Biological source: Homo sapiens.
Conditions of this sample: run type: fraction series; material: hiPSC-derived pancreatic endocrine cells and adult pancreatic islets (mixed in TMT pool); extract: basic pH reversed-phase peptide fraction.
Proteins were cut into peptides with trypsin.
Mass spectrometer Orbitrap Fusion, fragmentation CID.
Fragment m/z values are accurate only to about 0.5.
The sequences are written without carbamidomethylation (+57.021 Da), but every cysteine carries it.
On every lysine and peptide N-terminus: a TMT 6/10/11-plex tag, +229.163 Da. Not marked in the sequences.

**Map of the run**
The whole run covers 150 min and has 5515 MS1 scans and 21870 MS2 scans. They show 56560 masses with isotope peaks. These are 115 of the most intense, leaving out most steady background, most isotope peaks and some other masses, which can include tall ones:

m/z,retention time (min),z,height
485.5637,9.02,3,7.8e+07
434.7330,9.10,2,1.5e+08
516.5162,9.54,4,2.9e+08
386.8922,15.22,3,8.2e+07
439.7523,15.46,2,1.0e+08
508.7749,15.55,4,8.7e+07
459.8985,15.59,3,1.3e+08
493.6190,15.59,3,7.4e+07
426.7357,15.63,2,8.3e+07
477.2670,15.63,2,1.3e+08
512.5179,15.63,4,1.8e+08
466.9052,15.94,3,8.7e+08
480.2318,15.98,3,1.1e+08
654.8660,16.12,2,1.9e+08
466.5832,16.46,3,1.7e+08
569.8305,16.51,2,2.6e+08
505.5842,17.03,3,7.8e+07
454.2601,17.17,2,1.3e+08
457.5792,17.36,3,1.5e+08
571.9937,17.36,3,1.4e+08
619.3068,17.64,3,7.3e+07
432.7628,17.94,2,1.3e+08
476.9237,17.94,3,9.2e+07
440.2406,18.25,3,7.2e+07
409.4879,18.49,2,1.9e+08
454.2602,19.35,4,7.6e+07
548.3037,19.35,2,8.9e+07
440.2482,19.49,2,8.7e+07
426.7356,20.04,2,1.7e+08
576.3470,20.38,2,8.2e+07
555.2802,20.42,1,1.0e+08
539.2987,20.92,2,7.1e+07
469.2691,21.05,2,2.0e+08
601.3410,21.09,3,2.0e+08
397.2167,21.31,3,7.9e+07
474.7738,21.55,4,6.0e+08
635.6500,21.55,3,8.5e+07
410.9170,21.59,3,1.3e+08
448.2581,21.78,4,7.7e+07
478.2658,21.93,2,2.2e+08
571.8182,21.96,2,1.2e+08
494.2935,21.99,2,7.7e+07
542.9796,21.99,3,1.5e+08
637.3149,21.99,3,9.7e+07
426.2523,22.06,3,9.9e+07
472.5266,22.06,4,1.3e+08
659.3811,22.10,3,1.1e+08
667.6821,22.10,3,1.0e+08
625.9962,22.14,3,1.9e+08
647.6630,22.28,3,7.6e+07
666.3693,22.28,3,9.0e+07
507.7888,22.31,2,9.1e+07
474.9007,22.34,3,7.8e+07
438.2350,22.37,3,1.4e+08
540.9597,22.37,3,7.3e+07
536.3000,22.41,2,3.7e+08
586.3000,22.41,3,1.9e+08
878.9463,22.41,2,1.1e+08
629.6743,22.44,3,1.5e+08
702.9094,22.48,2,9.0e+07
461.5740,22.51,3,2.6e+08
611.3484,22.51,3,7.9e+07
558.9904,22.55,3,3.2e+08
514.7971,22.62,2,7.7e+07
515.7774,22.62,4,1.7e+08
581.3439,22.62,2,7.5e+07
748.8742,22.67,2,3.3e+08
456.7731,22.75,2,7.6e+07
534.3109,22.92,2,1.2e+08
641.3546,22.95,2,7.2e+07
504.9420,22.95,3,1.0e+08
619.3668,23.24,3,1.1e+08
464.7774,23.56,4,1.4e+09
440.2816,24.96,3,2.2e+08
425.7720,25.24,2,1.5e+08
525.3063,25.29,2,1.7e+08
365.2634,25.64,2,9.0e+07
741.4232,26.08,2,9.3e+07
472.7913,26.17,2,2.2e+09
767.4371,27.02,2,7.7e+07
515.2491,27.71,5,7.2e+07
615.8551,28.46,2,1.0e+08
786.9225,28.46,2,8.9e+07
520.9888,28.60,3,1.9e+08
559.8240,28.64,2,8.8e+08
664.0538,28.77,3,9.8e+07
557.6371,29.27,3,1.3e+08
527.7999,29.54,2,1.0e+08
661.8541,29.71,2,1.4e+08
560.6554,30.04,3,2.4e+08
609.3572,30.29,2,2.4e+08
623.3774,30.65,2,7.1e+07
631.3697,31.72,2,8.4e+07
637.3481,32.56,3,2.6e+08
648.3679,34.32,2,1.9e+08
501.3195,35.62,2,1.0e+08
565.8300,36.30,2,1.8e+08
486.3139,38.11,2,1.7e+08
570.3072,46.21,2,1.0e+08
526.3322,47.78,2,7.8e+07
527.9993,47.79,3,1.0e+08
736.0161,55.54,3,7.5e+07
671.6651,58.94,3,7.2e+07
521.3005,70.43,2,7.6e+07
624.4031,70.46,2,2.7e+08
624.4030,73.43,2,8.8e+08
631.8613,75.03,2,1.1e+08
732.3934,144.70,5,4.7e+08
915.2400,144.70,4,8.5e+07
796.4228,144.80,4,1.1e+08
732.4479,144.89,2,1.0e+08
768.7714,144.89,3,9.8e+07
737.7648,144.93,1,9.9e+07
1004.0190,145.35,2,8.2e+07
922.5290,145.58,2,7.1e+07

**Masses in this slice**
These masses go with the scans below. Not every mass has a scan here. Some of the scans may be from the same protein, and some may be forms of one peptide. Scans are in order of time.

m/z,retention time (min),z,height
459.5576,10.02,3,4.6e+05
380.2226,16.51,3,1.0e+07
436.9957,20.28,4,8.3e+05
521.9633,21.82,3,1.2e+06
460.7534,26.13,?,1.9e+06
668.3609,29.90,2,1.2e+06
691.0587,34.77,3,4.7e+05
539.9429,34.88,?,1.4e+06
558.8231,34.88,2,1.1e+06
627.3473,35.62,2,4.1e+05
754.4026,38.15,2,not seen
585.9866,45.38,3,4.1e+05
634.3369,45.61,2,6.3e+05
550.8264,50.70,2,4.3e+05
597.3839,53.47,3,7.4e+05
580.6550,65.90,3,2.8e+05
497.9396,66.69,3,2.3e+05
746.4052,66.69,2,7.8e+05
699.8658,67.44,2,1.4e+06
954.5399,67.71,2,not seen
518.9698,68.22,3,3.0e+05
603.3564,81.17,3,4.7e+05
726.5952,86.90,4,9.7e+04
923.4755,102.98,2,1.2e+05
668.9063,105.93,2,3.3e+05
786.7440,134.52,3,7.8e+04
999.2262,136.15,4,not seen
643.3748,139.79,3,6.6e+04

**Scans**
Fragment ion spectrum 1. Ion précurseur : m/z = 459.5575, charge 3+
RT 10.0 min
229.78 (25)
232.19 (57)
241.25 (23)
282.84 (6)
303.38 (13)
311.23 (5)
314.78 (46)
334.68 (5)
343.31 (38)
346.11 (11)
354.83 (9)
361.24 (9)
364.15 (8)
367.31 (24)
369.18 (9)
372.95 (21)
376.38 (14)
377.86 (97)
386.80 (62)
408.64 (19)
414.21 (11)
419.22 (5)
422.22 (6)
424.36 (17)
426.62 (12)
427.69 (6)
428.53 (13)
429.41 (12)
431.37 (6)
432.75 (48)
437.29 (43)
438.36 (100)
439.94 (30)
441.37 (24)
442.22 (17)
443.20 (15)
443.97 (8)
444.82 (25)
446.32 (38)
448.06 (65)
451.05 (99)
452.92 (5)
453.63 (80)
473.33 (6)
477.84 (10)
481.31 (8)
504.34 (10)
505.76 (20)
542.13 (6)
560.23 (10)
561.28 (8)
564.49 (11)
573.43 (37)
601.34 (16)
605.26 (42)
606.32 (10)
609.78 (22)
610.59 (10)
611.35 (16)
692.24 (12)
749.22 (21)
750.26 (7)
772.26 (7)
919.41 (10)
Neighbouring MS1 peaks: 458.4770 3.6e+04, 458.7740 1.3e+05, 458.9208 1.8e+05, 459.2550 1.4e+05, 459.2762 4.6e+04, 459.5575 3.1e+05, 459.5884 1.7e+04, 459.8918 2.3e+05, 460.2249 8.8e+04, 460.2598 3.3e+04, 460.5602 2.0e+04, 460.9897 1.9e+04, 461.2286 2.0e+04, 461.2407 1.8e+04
Peak identities:
m/z 232.19: y2
m/z 361.24: y3
m/z 229.78: y4 2+
m/z 605.26: y5
m/z 303.38: y5 2+
m/z 692.24: y6
m/z 749.22: y7
m/z 505.76: y9 2+
m/z 367.31: b1
m/z 481.31: b2
m/z 241.25: b2 2+
m/z 314.78: b3 2+
m/z 343.31: b4 2+
m/z 772.26: b5
m/z 386.80: b5 2+
m/z 919.41: b6
m/z 573.43: b8 2+
m/z 611.35: b3-NH3
m/z 377.86: b5-H2O 2+
m/z 564.49: b8-H2O 2+
m/z 453.63: precursor-H2O 3+
m/z 606.32: y5 isotope
m/z 750.26: y7 isotope
Possible peptides:
1. HNM[Oxidation]GSFPEGR (99%)
Protein: RNA-binding protein 12B (RBM12B, Q8IXT5)

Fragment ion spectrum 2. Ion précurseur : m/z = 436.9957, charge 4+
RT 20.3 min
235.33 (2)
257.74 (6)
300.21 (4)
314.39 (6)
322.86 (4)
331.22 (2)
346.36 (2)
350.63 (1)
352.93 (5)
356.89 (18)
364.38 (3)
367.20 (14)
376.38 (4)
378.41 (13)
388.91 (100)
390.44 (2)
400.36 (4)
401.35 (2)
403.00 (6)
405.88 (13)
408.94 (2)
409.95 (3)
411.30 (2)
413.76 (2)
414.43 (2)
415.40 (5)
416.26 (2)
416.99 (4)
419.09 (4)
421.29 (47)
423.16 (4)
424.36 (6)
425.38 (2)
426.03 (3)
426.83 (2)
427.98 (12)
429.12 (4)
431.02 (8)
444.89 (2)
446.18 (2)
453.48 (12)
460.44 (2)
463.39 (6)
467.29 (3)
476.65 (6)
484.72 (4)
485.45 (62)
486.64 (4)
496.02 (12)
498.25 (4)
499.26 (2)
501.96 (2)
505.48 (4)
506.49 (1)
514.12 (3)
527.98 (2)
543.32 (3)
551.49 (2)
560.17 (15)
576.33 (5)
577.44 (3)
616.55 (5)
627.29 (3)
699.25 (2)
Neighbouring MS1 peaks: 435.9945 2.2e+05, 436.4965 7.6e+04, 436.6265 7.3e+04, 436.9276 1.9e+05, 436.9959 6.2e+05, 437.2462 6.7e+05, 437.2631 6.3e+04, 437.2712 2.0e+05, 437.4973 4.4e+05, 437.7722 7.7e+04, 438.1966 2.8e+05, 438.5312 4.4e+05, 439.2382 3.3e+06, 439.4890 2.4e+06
Peak identities:
m/z 388.91: y4 2+
m/z 496.02: y6 2+
m/z 560.17: y7 2+
m/z 367.20: b1
m/z 627.29: b3
m/z 378.41: b4 2+
m/z 427.98: b5 2+
m/z 485.45: b6 2+
Possible peptides:
1. HM[Oxidation]LQVDPM[Oxidation]KR (98%)
Protein: 5'-AMP-activated protein kinase catalytic subunit alpha-1 (PRKAA1, Q13131)

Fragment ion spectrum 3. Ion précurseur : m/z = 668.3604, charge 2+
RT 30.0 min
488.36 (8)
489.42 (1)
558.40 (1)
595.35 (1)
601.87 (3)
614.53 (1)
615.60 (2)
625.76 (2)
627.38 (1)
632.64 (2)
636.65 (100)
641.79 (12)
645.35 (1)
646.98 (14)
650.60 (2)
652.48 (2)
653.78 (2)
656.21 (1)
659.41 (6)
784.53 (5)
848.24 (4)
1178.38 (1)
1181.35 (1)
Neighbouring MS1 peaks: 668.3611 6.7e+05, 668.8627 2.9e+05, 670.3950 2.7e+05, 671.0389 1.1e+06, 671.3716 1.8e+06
Peak identities:
m/z 488.36: y4
m/z 848.24: b5
m/z 659.41: precursor-H2O 2+
m/z 489.42: y4 isotope
Possible peptides:
1. EQVM[Oxidation]DTLVR (90%)
Protein: Deoxyribonuclease-1-like 1 (DNASE1L1, P49184)

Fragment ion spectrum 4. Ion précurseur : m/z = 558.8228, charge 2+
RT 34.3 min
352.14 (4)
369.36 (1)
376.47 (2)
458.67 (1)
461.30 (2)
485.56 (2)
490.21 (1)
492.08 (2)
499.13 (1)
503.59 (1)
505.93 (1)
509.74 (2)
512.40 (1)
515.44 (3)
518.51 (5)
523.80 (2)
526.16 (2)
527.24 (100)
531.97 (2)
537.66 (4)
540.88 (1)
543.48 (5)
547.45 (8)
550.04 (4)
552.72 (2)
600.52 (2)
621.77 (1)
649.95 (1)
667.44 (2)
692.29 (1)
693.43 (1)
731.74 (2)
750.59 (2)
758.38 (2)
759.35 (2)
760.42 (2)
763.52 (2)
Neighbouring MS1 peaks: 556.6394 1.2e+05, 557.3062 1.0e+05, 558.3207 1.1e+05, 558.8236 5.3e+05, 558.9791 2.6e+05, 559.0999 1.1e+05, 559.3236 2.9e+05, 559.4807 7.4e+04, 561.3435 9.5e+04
Peak identities:
m/z 600.52: b3-H2O
m/z 550.04: precursor-H2O 2+
Possible peptides:
1. M[Oxidation]LQIPNR (90%)
Protein: Large ribosomal subunit protein bL17m (MRPL17, Q9NRX2)

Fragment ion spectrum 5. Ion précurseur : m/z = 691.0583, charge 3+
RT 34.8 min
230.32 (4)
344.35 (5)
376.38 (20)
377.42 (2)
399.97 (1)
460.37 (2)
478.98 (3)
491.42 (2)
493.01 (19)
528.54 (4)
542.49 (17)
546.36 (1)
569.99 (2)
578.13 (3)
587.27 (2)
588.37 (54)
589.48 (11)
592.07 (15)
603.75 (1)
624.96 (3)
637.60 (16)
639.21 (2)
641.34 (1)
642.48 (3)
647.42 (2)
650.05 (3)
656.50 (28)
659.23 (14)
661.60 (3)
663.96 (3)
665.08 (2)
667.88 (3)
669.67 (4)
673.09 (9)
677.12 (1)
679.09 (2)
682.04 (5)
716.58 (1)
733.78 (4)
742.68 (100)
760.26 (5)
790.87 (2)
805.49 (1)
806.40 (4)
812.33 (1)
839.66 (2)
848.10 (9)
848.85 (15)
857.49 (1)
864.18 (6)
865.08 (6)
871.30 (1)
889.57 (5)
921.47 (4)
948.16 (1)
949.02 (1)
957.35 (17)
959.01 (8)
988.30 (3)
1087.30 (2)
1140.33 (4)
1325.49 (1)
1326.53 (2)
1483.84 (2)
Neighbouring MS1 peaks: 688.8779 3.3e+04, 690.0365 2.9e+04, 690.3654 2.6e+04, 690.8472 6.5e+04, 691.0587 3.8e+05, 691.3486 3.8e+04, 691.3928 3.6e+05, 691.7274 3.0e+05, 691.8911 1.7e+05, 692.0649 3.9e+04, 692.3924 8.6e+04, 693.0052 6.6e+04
Peak identities:
m/z 376.38: y1
m/z 491.42: y2
m/z 588.37: y3
m/z 889.57: y6
m/z 637.60: y10 2+
m/z 344.35: b1
m/z 493.01: b5 2+
m/z 542.49: b6 2+
m/z 592.07: b7 2+
m/z 656.50: b8 2+
m/z 742.68: b10 2+
m/z 848.85: b12 2+
m/z 377.42: y1 isotope
m/z 589.48: y3 isotope
Possible peptides:
1. NPKGEVVEGDPDK (99%)
Protein: Mitochondrial import inner membrane translocase subunit TIM44 (TIMM44, O43615)

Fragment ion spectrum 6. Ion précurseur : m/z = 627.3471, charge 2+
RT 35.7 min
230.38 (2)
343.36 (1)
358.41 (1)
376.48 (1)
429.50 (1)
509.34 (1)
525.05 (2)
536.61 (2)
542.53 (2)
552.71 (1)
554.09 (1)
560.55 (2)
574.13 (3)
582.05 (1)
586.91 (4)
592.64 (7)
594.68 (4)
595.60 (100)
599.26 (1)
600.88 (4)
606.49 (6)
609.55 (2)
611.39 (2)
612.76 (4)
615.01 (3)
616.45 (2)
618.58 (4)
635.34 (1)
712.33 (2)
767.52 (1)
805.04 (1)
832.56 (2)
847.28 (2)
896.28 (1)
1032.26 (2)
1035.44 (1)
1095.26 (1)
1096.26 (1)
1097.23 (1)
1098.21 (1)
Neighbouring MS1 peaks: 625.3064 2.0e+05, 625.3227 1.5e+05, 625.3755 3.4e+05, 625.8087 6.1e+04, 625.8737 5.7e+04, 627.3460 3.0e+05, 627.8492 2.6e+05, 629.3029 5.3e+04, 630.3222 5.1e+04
Peak identities:
m/z 618.58: precursor-H2O 2+
Possible peptides:
1. QAIGLM[Oxidation]GYR (90%)
Protein: Grancalcin (GCA, P28676)

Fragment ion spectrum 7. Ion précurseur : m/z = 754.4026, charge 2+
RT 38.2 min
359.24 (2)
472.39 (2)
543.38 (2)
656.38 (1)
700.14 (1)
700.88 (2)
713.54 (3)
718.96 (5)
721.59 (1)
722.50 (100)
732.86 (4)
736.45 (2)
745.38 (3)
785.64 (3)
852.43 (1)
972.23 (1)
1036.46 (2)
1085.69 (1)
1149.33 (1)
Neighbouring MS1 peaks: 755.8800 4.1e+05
Peak identities:
m/z 785.64: b5
m/z 745.38: precursor-H2O 2+
Possible peptides:
1. EIALETAM[Oxidation]TQR (90%)
Protein: Tyrosine-protein phosphatase non-receptor type 13 (PTPN13, Q12923)

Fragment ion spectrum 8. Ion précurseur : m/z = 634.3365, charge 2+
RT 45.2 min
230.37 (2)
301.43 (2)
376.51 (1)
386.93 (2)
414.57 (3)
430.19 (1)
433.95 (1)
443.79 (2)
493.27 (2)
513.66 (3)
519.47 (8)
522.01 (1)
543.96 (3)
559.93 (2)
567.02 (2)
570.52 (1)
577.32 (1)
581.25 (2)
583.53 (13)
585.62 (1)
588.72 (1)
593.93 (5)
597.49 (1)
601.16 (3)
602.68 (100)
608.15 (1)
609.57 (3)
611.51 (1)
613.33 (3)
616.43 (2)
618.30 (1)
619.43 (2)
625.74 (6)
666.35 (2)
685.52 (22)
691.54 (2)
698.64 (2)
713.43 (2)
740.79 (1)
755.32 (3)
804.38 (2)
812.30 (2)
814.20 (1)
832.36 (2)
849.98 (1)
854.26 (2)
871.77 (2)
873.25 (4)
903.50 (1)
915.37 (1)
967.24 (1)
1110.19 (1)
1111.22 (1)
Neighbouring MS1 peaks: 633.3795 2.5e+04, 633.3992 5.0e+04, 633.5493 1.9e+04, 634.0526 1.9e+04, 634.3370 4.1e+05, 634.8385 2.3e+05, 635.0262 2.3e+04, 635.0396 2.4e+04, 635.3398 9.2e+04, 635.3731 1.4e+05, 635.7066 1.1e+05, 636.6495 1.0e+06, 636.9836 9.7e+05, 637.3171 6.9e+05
Peak identities:
m/z 583.53: y4
m/z 698.64: y5
m/z 301.43: b1
m/z 414.57: b2
m/z 513.66: b3
m/z 685.52: b5
m/z 625.74: precursor-H2O 2+
Possible peptides:
1. ALVGDFM[Oxidation]NR (99%)
Protein: General transcription factor 3C polypeptide 1 (GTF3C1, Q12789)

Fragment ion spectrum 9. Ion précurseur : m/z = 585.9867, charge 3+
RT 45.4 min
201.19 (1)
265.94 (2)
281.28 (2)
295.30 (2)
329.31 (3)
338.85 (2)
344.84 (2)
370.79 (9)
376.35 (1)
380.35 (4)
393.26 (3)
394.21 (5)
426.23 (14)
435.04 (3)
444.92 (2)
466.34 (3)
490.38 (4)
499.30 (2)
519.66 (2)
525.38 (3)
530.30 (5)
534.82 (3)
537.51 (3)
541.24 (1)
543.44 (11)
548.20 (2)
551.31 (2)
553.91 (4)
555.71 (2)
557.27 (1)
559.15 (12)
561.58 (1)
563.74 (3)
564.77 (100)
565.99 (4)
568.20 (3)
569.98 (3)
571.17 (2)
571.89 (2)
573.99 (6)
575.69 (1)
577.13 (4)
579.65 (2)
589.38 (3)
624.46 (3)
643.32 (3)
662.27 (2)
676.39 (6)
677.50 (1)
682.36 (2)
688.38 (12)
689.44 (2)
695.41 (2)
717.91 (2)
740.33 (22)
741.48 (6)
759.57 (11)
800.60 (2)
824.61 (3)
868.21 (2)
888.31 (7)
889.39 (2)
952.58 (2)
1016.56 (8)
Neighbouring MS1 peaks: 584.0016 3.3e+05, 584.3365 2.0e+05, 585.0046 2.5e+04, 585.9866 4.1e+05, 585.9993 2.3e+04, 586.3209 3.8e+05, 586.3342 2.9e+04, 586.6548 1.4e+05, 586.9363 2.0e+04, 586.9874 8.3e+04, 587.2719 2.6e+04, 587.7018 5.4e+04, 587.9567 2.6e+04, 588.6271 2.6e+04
Peak identities:
m/z 393.26: y3
m/z 530.30: y4
m/z 643.32: y5
m/z 740.33: y6
m/z 370.79: y6 2+
m/z 534.82: y9 2+
m/z 589.38: b3
m/z 688.38: b4
m/z 759.57: b5
m/z 444.92: b6 2+
m/z 1016.56: b7
m/z 689.44: b4 isotope
Possible peptides:
1. M[Oxidation]LVVAEQPLHAM[Oxidation]R (99%)
Protein: E3 ubiquitin-protein ligase UBR5 (UBR5, O95071)

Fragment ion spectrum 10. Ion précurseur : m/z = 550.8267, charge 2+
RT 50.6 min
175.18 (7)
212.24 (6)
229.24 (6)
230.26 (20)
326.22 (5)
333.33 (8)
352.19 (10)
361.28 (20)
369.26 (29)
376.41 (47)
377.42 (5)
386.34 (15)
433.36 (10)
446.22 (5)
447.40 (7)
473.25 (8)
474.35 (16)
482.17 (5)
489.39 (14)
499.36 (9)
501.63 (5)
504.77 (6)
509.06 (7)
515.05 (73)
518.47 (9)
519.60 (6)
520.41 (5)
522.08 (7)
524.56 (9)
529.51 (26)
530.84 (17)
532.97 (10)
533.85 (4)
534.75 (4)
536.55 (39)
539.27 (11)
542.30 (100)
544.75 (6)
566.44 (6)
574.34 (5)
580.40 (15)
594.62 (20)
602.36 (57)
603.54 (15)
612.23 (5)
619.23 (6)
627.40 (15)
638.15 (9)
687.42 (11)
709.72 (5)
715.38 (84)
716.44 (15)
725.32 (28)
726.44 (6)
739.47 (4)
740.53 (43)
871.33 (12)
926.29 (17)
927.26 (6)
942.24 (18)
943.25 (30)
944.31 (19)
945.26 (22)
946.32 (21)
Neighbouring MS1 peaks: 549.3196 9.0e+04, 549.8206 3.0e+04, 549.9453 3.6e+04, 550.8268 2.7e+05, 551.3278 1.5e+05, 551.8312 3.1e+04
Peak identities:
m/z 175.18: y1
m/z 386.34: y3
m/z 499.36: y4
m/z 627.40: y5
m/z 740.53: y6
m/z 361.28: b1
m/z 474.35: b2
m/z 602.36: b3
m/z 715.38: b4
m/z 369.26: y3-NH3
m/z 333.33: a1
m/z 574.34: a3
m/z 542.30: precursor-H2O 2+
m/z 603.54: b3 isotope
m/z 716.44: b4 isotope
Possible peptides:
1. MLQIPNR (98%)
Protein: Large ribosomal subunit protein bL17m (MRPL17, Q9NRX2)

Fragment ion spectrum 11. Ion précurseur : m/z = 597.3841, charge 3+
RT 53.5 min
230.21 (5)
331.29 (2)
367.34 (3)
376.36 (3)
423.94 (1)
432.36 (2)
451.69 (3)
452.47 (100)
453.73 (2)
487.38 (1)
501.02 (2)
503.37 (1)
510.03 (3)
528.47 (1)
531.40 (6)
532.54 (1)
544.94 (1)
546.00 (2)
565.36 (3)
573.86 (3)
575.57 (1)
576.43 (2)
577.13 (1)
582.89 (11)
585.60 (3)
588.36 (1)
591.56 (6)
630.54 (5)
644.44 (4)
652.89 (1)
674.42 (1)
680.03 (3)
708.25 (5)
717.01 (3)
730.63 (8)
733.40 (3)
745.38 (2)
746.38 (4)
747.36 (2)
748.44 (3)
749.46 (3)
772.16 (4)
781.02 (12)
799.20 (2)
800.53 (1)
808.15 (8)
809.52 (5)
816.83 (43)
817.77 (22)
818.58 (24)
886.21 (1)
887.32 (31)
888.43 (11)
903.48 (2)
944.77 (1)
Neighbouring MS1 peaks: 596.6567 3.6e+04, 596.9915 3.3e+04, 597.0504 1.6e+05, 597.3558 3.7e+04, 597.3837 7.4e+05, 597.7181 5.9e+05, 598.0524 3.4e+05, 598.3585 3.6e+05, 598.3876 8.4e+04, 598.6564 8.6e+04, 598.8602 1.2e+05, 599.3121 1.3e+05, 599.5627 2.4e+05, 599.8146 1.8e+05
Peak identities:
m/z 376.36: y1
m/z 367.34: y2 2+
m/z 452.47: y4 2+
m/z 510.03: y5 2+
m/z 573.86: y6 2+
m/z 630.54: y7 2+
m/z 680.03: y8 2+
m/z 730.63: y9 2+
m/z 432.36: b2
m/z 531.40: b3
m/z 644.44: b4
m/z 887.32: b6
m/z 708.25: b9 2+
m/z 532.54: b3 isotope
m/z 888.43: b6 isotope
Possible peptides:
1. TTVIQDGIKK (99%)
Protein: General transcription factor 3C polypeptide 1 (GTF3C1, Q12789)

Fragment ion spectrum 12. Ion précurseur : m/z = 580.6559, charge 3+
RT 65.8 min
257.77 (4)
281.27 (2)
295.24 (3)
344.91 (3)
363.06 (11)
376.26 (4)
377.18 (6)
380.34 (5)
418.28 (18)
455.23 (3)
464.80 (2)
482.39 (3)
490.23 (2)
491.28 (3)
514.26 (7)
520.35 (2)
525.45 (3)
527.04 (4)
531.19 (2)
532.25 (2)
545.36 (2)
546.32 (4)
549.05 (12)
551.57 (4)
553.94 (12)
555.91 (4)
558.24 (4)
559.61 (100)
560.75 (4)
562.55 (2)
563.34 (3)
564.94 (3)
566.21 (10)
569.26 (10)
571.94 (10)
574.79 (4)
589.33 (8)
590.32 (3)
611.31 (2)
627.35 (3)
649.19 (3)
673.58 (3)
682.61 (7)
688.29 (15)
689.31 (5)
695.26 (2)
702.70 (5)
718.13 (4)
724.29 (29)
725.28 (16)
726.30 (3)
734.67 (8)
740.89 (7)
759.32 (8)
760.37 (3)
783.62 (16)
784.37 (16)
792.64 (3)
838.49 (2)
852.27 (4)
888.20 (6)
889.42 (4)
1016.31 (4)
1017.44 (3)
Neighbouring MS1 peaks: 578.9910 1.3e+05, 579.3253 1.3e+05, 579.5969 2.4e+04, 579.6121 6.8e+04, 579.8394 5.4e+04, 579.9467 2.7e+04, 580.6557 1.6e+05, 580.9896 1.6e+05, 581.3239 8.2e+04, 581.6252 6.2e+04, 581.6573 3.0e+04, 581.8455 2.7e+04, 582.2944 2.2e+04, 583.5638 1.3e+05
Relative to scan 9, this peptide measures about 15.99 Da lighter. The peaks in common include that scan's b3, b4 and b5. Moved by the same mass, divided by the ion's charge: that scan's y4 to 514.26, y5 to 627.35, y6 to 724.29, y6 2+ to 363.06.
Peak identities:
m/z 514.26: y4
m/z 627.35: y5
m/z 724.29: y6
m/z 363.06: y6 2+
m/z 852.27: y7
m/z 491.28: y8 2+
m/z 490.23: b2
m/z 589.33: b3
m/z 688.29: b4
m/z 759.32: b5
m/z 783.62: b12 2+
m/z 590.32: b3 isotope
m/z 689.31: b4 isotope
m/z 725.28: y6 isotope
m/z 760.37: b5 isotope
Possible peptides:
1. M[Oxidation]LVVAEQPLHAMR (99%)
Protein: E3 ubiquitin-protein ligase UBR5 (UBR5, O95071)

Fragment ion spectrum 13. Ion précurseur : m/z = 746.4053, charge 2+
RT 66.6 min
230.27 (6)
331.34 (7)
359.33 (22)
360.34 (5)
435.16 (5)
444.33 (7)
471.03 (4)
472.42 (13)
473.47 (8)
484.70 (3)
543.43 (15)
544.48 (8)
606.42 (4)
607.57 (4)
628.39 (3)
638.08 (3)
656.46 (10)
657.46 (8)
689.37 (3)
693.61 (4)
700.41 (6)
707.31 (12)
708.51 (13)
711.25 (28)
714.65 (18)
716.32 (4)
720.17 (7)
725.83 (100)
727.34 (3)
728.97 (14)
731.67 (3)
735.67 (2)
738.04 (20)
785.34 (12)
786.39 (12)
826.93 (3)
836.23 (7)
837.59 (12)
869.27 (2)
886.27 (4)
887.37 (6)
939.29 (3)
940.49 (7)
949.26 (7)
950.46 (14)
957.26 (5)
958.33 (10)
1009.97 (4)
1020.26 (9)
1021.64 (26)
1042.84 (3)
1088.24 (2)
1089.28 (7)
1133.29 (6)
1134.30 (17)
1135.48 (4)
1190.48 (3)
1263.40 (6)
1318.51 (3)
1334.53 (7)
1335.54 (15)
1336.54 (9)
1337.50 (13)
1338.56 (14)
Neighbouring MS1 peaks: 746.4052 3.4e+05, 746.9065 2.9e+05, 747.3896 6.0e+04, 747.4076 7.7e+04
Peak identities:
m/z 606.42: y5
m/z 707.31: y6
m/z 1020.26: y9
m/z 359.33: b1
m/z 472.42: b2
m/z 543.43: b3
m/z 656.46: b4
m/z 785.34: b5
m/z 689.37: y6-H2O
m/z 331.34: a1
m/z 444.33: a2
m/z 628.39: a4
m/z 360.34: b1 isotope
Possible peptides:
1. EIALETAMTQR (99%)
Protein: Tyrosine-protein phosphatase non-receptor type 13 (PTPN13, Q12923)

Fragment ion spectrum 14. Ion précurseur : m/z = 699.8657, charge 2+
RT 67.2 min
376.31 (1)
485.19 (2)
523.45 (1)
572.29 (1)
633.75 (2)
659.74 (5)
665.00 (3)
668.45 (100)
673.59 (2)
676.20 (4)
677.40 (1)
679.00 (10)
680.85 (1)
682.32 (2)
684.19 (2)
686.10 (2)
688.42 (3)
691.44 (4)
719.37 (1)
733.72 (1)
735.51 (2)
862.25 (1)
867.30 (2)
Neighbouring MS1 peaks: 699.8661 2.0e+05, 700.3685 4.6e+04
Peak identities: no ion series assigned
Possible peptides:
1. NVESFASM[Oxidation]LR (60%)
Protein: Small ribosomal subunit protein bS1m (MRPS28, Q9Y2Q9), if the peptide is right

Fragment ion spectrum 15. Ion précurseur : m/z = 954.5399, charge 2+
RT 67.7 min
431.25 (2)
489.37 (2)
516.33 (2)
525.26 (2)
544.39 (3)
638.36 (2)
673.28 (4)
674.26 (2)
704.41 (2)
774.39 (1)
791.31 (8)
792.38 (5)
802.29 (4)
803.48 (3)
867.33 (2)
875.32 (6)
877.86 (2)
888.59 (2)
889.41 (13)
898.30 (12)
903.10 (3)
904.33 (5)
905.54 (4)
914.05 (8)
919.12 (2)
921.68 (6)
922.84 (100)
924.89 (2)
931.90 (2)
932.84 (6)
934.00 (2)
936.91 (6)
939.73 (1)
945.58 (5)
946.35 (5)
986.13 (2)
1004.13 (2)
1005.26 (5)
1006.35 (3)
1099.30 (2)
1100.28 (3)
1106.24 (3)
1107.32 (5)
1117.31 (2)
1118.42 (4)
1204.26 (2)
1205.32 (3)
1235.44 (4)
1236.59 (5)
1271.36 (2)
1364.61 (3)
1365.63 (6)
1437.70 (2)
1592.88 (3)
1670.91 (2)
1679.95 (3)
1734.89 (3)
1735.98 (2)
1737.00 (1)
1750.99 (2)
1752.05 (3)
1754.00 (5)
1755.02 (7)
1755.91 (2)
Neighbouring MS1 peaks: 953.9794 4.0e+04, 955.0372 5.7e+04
Peak identities:
m/z 489.37: y2
m/z 791.31: y5
m/z 904.33: y6
m/z 1235.44: y9
m/z 1364.61: y10
m/z 673.28: b4
m/z 802.29: b5
m/z 903.10: b6
m/z 889.41: b12 2+
m/z 1100.28: b8-NH3
m/z 516.33: a3
m/z 875.32: a6
m/z 945.58: precursor-H2O 2+
m/z 674.26: b4 isotope
m/z 792.38: y5 isotope
Possible peptides:
1. SNIEETTISSQKI (99%)
Protein: Alpha-internexin (INA, Q16352)

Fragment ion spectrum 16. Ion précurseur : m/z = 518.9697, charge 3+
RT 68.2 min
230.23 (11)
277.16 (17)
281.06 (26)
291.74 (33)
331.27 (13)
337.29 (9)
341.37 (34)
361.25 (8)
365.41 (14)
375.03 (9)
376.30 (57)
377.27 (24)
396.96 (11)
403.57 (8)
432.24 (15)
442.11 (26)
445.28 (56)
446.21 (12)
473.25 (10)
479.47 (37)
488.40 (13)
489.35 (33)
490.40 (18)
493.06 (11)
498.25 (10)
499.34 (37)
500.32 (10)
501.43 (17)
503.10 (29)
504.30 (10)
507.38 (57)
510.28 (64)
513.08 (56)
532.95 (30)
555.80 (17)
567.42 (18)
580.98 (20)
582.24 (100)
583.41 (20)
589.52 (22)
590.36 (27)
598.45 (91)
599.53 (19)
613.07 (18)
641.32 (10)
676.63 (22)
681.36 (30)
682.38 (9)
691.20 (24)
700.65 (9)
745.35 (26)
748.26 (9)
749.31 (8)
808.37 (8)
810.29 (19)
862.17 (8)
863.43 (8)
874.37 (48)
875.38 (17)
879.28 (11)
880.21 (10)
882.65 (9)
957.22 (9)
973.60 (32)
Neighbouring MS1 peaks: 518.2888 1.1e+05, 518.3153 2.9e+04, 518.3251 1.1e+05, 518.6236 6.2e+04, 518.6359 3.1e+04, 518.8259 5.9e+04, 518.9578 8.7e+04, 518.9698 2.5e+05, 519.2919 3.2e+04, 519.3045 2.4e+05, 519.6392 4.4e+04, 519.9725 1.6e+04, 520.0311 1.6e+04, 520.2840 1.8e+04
Peak identities:
m/z 331.27: y3
m/z 445.28: y4
m/z 582.24: y5
m/z 291.74: y5 2+
m/z 681.36: y6
m/z 341.37: y6 2+
m/z 479.47: y8 2+
m/z 499.34: b3
m/z 598.45: b4
m/z 874.37: b6
m/z 973.60: b7
m/z 555.80: b8 2+
m/z 613.07: b9 2+
m/z 641.32: b10 2+
m/z 513.08: precursor-H2O 3+
m/z 446.21: y4 isotope
m/z 500.32: b3 isotope
m/z 583.41: y5 isotope
m/z 599.53: b4 isotope
m/z 682.38: y6 isotope
m/z 875.38: b6 isotope
Possible peptides:
1. GVLVFEVHNGVR (99%)
Protein: Tyrosine-protein phosphatase non-receptor type 13 (PTPN13, Q12923)

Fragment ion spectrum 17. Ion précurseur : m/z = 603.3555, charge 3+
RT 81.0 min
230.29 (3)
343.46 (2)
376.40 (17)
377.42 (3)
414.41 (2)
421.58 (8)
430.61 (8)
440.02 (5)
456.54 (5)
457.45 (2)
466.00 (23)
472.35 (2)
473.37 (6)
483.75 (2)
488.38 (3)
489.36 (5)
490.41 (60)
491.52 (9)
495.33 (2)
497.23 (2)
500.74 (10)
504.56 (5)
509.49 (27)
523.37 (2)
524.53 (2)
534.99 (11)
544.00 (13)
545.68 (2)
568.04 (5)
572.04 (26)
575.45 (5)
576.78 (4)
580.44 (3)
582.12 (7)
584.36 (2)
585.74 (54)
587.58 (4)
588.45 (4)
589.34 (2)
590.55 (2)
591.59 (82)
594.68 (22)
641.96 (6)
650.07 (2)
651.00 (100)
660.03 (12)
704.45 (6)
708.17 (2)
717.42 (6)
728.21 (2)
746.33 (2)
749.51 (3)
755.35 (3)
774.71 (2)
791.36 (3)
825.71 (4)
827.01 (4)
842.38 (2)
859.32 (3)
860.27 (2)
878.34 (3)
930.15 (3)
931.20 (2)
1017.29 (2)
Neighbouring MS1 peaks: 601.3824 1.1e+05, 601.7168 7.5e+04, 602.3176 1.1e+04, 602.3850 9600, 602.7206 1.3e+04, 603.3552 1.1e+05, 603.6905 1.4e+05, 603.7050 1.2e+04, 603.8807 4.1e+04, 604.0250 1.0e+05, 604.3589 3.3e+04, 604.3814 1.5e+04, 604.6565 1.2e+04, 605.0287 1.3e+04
Peak identities:
m/z 376.40: y1
m/z 490.41: y2
m/z 704.45: y4
m/z 575.45: y9 2+
m/z 414.41: b2
m/z 430.61: b7 2+
m/z 466.00: b8 2+
m/z 509.49: b9 2+
m/z 660.03: b12 2+
m/z 584.36: b4-H2O
m/z 544.00: b10-H2O 2+
m/z 594.68: b11-H2O 2+
m/z 651.00: b12-H2O 2+
m/z 377.42: y1 isotope
m/z 491.52: y2 isotope
Possible peptides:
1. AISTGSLASSTLNK (99%)
Protein: Tyrosine-protein phosphatase non-receptor type 13 (PTPN13, Q12923)

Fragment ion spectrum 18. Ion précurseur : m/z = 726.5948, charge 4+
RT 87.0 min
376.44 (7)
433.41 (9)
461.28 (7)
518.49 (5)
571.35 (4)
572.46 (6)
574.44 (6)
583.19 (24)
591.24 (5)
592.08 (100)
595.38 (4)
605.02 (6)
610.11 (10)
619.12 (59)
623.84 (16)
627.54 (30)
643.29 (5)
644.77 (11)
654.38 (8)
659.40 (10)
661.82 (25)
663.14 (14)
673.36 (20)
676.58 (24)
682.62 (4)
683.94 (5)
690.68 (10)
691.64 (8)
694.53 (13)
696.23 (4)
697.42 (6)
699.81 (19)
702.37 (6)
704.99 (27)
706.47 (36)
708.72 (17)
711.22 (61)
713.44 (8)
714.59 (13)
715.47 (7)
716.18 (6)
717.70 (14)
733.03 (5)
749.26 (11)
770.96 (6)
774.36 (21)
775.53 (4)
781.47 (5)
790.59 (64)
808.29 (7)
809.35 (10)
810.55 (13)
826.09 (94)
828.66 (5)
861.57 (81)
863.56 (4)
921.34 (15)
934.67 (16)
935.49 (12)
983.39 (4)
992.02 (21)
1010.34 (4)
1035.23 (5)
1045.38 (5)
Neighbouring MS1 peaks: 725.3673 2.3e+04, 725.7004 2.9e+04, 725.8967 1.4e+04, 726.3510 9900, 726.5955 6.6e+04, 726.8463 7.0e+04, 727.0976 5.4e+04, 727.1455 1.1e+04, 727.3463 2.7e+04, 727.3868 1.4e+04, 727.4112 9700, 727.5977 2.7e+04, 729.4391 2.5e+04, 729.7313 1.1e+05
Peak identities:
m/z 711.22: y5
m/z 619.12: y10 2+
m/z 676.58: y11 2+
m/z 733.03: y12 2+
m/z 790.59: y13 2+
m/z 861.57: y15 2+
m/z 934.67: y16 2+
m/z 623.84: y16 3+
m/z 992.02: y17 2+
m/z 661.82: y17 3+
m/z 749.26: y19 3+
m/z 659.40: b4
m/z 774.36: b5
m/z 921.34: b6
m/z 808.29: y6-H2O
m/z 809.35: y6-NH3
m/z 826.09: y6 or y14 2+
m/z 775.53: b5 isotope
Possible peptides:
1. LSTQDFNM[Oxidation]AADIDPQNADVYHHR (99%)
Protein: Mitochondrial import receptor subunit TOM70 (TOMM70, O94826)

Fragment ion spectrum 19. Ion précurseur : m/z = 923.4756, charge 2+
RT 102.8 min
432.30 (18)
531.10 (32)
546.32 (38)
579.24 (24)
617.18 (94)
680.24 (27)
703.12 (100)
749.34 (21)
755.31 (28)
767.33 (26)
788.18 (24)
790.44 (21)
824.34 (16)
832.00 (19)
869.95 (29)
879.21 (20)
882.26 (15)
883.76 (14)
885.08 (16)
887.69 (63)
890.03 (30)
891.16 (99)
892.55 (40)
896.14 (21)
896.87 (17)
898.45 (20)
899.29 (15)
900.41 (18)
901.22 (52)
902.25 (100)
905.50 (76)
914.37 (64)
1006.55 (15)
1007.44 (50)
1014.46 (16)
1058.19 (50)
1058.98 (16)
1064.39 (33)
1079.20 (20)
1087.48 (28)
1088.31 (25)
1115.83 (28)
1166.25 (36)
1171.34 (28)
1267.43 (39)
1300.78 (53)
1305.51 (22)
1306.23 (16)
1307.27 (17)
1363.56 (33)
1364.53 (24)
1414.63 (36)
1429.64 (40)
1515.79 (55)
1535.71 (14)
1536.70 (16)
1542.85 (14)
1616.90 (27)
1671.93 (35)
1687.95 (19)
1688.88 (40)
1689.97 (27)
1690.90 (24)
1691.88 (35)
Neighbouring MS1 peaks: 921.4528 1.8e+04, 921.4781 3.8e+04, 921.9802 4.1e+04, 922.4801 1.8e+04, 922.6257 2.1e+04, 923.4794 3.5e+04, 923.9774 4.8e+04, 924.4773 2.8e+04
Peak identities:
m/z 546.32: y4
m/z 788.18: y6
m/z 1166.25: y9
m/z 1267.43: y10
m/z 1414.63: y11
m/z 1515.79: y12
m/z 432.30: b2
m/z 579.24: b3
m/z 680.24: b4
m/z 767.33: b5
m/z 1171.34: b8
m/z 1300.78: b9
m/z 1429.64: b10
m/z 1542.85: b11
m/z 1671.93: b12
m/z 898.45: y7-H2O
m/z 749.34: b5-H2O
m/z 914.37: precursor-H2O 2+
Possible peptides:
1. TTFTSYQLEELER (99%)
Protein: Homeobox protein ARX (ARX, Q96QS3)

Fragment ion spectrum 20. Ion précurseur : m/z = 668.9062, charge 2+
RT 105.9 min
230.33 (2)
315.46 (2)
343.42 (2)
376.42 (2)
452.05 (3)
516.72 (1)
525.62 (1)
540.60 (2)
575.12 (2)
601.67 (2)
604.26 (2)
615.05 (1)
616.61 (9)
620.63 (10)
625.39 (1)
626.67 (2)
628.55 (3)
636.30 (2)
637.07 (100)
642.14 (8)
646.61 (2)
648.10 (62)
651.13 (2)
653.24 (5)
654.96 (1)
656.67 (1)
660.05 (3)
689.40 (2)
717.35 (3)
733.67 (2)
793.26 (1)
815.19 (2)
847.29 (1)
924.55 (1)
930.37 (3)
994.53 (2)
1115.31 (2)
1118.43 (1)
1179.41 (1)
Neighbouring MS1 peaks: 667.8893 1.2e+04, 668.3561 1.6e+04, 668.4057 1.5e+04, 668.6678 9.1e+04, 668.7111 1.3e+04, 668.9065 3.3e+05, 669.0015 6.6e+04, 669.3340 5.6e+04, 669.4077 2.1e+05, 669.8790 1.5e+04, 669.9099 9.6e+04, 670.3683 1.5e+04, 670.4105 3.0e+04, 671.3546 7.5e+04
Peak identities:
m/z 376.42: y1
m/z 620.63: y3
m/z 733.67: y4
m/z 717.35: b4
m/z 660.05: precursor-H2O 2+
Possible peptides:
1. IM[Oxidation]NLPFK (90%)
Protein: RNA-binding protein 12B (RBM12B, Q8IXT5)

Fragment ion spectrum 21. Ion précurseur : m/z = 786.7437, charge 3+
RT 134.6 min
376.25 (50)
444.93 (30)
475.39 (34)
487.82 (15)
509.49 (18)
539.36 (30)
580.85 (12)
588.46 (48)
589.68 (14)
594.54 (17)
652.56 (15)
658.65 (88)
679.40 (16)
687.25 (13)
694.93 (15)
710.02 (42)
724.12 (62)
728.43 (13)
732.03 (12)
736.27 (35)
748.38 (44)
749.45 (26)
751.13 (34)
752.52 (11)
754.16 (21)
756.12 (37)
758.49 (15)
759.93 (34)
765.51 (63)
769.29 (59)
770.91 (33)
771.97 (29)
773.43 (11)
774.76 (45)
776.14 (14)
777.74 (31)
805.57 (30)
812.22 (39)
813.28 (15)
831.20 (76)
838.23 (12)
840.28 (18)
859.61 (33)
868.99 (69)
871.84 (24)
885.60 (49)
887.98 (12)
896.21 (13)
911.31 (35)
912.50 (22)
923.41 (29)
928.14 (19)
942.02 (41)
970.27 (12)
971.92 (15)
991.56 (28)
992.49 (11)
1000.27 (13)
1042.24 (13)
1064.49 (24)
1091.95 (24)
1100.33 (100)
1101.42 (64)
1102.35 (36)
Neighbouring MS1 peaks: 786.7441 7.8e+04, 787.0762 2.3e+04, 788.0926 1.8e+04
Peak identities:
m/z 376.25: y1
m/z 475.39: y2
m/z 588.46: y3
m/z 748.38: y4
m/z 911.31: y5
m/z 971.92: y14 2+
m/z 773.43: b4
m/z 444.93: b5 2+
m/z 509.49: b6 2+
m/z 594.54: b8 2+
m/z 658.65: b9 2+
m/z 724.12: b10 2+
m/z 805.57: b11 2+
m/z 885.60: b12 2+
m/z 942.02: b13 2+
m/z 991.56: b14 2+
m/z 749.45: y4 isotope
m/z 912.50: y5 isotope
Possible peptides:
1. WNSRDEVAQMYCLVK via the M+1 peak (99%)
Protein: Phosphatidylinositol 4,5-bisphosphate 3-kinase catalytic subunit alpha isoform (PIK3CA, P42336)

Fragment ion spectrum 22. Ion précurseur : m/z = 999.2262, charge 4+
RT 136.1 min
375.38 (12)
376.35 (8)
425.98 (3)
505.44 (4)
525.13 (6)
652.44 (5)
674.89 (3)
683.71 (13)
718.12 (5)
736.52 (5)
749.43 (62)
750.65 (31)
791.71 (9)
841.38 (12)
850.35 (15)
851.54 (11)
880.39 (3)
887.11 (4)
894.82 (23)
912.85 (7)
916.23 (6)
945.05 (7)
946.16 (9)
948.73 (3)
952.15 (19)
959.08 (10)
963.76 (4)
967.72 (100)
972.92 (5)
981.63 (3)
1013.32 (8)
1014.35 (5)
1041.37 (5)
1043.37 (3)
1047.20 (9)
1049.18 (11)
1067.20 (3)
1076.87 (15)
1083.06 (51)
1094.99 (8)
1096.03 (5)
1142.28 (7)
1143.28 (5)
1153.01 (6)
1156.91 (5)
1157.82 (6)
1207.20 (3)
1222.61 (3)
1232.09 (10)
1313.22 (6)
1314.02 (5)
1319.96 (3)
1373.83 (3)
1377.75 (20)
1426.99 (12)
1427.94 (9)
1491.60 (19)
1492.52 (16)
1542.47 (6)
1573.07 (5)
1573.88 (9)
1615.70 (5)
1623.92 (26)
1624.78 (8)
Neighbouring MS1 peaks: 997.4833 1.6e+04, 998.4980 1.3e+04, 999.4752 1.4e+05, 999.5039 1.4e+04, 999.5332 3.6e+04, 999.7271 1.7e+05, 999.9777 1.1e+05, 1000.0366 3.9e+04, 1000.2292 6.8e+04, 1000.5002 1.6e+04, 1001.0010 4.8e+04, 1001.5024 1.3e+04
Peak identities: no ion series assigned
Possible peptides: unassigned

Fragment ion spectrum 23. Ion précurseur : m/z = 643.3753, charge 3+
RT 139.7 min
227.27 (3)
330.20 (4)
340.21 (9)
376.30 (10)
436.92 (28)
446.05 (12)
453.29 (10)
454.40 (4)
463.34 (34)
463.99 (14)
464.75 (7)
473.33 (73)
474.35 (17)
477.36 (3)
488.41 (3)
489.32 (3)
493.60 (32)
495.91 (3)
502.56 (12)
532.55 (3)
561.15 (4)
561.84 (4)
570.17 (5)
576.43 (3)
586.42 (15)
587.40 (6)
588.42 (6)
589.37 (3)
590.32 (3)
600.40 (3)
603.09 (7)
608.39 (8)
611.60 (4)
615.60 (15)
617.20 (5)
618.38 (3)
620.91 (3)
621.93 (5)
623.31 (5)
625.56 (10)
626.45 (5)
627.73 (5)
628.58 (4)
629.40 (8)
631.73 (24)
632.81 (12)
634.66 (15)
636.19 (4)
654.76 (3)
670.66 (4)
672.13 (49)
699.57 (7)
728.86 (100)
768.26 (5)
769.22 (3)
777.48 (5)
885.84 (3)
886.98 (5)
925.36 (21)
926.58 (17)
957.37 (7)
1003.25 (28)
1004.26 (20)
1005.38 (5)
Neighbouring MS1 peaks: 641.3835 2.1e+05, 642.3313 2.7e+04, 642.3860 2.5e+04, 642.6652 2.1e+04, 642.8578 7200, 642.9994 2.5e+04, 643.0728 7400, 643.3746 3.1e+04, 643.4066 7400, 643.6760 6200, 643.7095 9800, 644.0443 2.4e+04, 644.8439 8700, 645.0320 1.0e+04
Peak identities:
m/z 376.30: y1
m/z 473.33: y2
m/z 586.42: y3
m/z 699.57: y4
m/z 463.34: y6 2+
m/z 446.05: b5 2+
m/z 502.56: b6 2+
m/z 615.60: b8 2+
m/z 672.13: b9 2+
m/z 728.86: b10 2+
m/z 493.60: b6-H2O 2+
m/z 474.35: y2 isotope
m/z 587.40: y3 isotope
Possible peptides:
1. HYCVTIPEILPK (99%)
Protein: Phosphatidylinositol 4,5-bisphosphate 3-kinase catalytic subunit alpha isoform (PIK3CA, P42336)

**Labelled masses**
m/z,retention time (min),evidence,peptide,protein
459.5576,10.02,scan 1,HNM[Oxidation]GSFPEGR,RBM12B
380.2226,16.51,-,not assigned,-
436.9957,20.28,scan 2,HM[Oxidation]LQVDPM[Oxidation]KR,PRKAA1
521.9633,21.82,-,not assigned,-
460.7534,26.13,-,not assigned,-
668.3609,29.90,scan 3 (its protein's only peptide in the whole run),EQVM[Oxidation]DTLVR,DNASE1L1 (rests on one peptide)
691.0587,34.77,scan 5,NPKGEVVEGDPDK,TIMM44
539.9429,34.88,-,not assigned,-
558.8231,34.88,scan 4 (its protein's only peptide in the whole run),M[Oxidation]LQIPNR,MRPL17 (rests on one peptide)
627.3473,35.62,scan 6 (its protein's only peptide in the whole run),QAIGLM[Oxidation]GYR,GCA (rests on one peptide)
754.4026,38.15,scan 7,EIALETAM[Oxidation]TQR,PTPN13
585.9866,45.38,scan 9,M[Oxidation]LVVAEQPLHAM[Oxidation]R,UBR5
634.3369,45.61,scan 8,ALVGDFM[Oxidation]NR,GTF3C1
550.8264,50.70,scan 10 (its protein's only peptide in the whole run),MLQIPNR,MRPL17 (rests on one peptide)
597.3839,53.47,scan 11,TTVIQDGIKK,GTF3C1
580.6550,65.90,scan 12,M[Oxidation]LVVAEQPLHAMR,UBR5
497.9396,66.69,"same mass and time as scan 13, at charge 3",EIALETAMTQR,PTPN13
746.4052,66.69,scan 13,EIALETAMTQR,PTPN13
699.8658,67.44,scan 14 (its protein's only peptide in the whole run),NVESFASM[Oxidation]LR (uncertain),"MRPS28, if the peptide is right (rests on one peptide)"
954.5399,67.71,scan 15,SNIEETTISSQKI,INA
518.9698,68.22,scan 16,GVLVFEVHNGVR,PTPN13
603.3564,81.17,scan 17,AISTGSLASSTLNK,PTPN13
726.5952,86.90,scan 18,LSTQDFNM[Oxidation]AADIDPQNADVYHHR,TOMM70
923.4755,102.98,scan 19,TTFTSYQLEELER,ARX
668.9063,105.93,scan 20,IM[Oxidation]NLPFK,RBM12B
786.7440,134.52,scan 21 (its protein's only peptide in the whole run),WNSRDEVAQMYCLVK via the M+1 peak,PIK3CA (rests on one peptide)
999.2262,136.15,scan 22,not assigned,-
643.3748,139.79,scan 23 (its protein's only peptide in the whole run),HYCVTIPEILPK,PIK3CA (rests on one peptide)

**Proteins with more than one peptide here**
- Scans 1 and 20: 2 peptides of RNA-binding protein 12B (RBM12B, Q8IXT5). These scans cover residues 901-910 and 929-935 of its 1001 residues.
- Scans 7, 13, 16 and 17: 3 peptides of Tyrosine-protein phosphatase non-receptor type 13 (PTPN13, Q12923). These scans cover residues 523-533, 801-812 and 906-919 of its 2485 residues.
- Scans 8 and 11: 2 peptides of General transcription factor 3C polypeptide 1 (GTF3C1, Q12789). These scans cover residues 677-686 and 1345-1353 of its 2109 residues.
- Scans 21 and 23: 2 peptides of Phosphatidylinositol 4,5-bisphosphate 3-kinase catalytic subunit alpha isoform (PIK3CA, P42336). These scans cover residues 556-567 and 574-588 of its 1068 residues.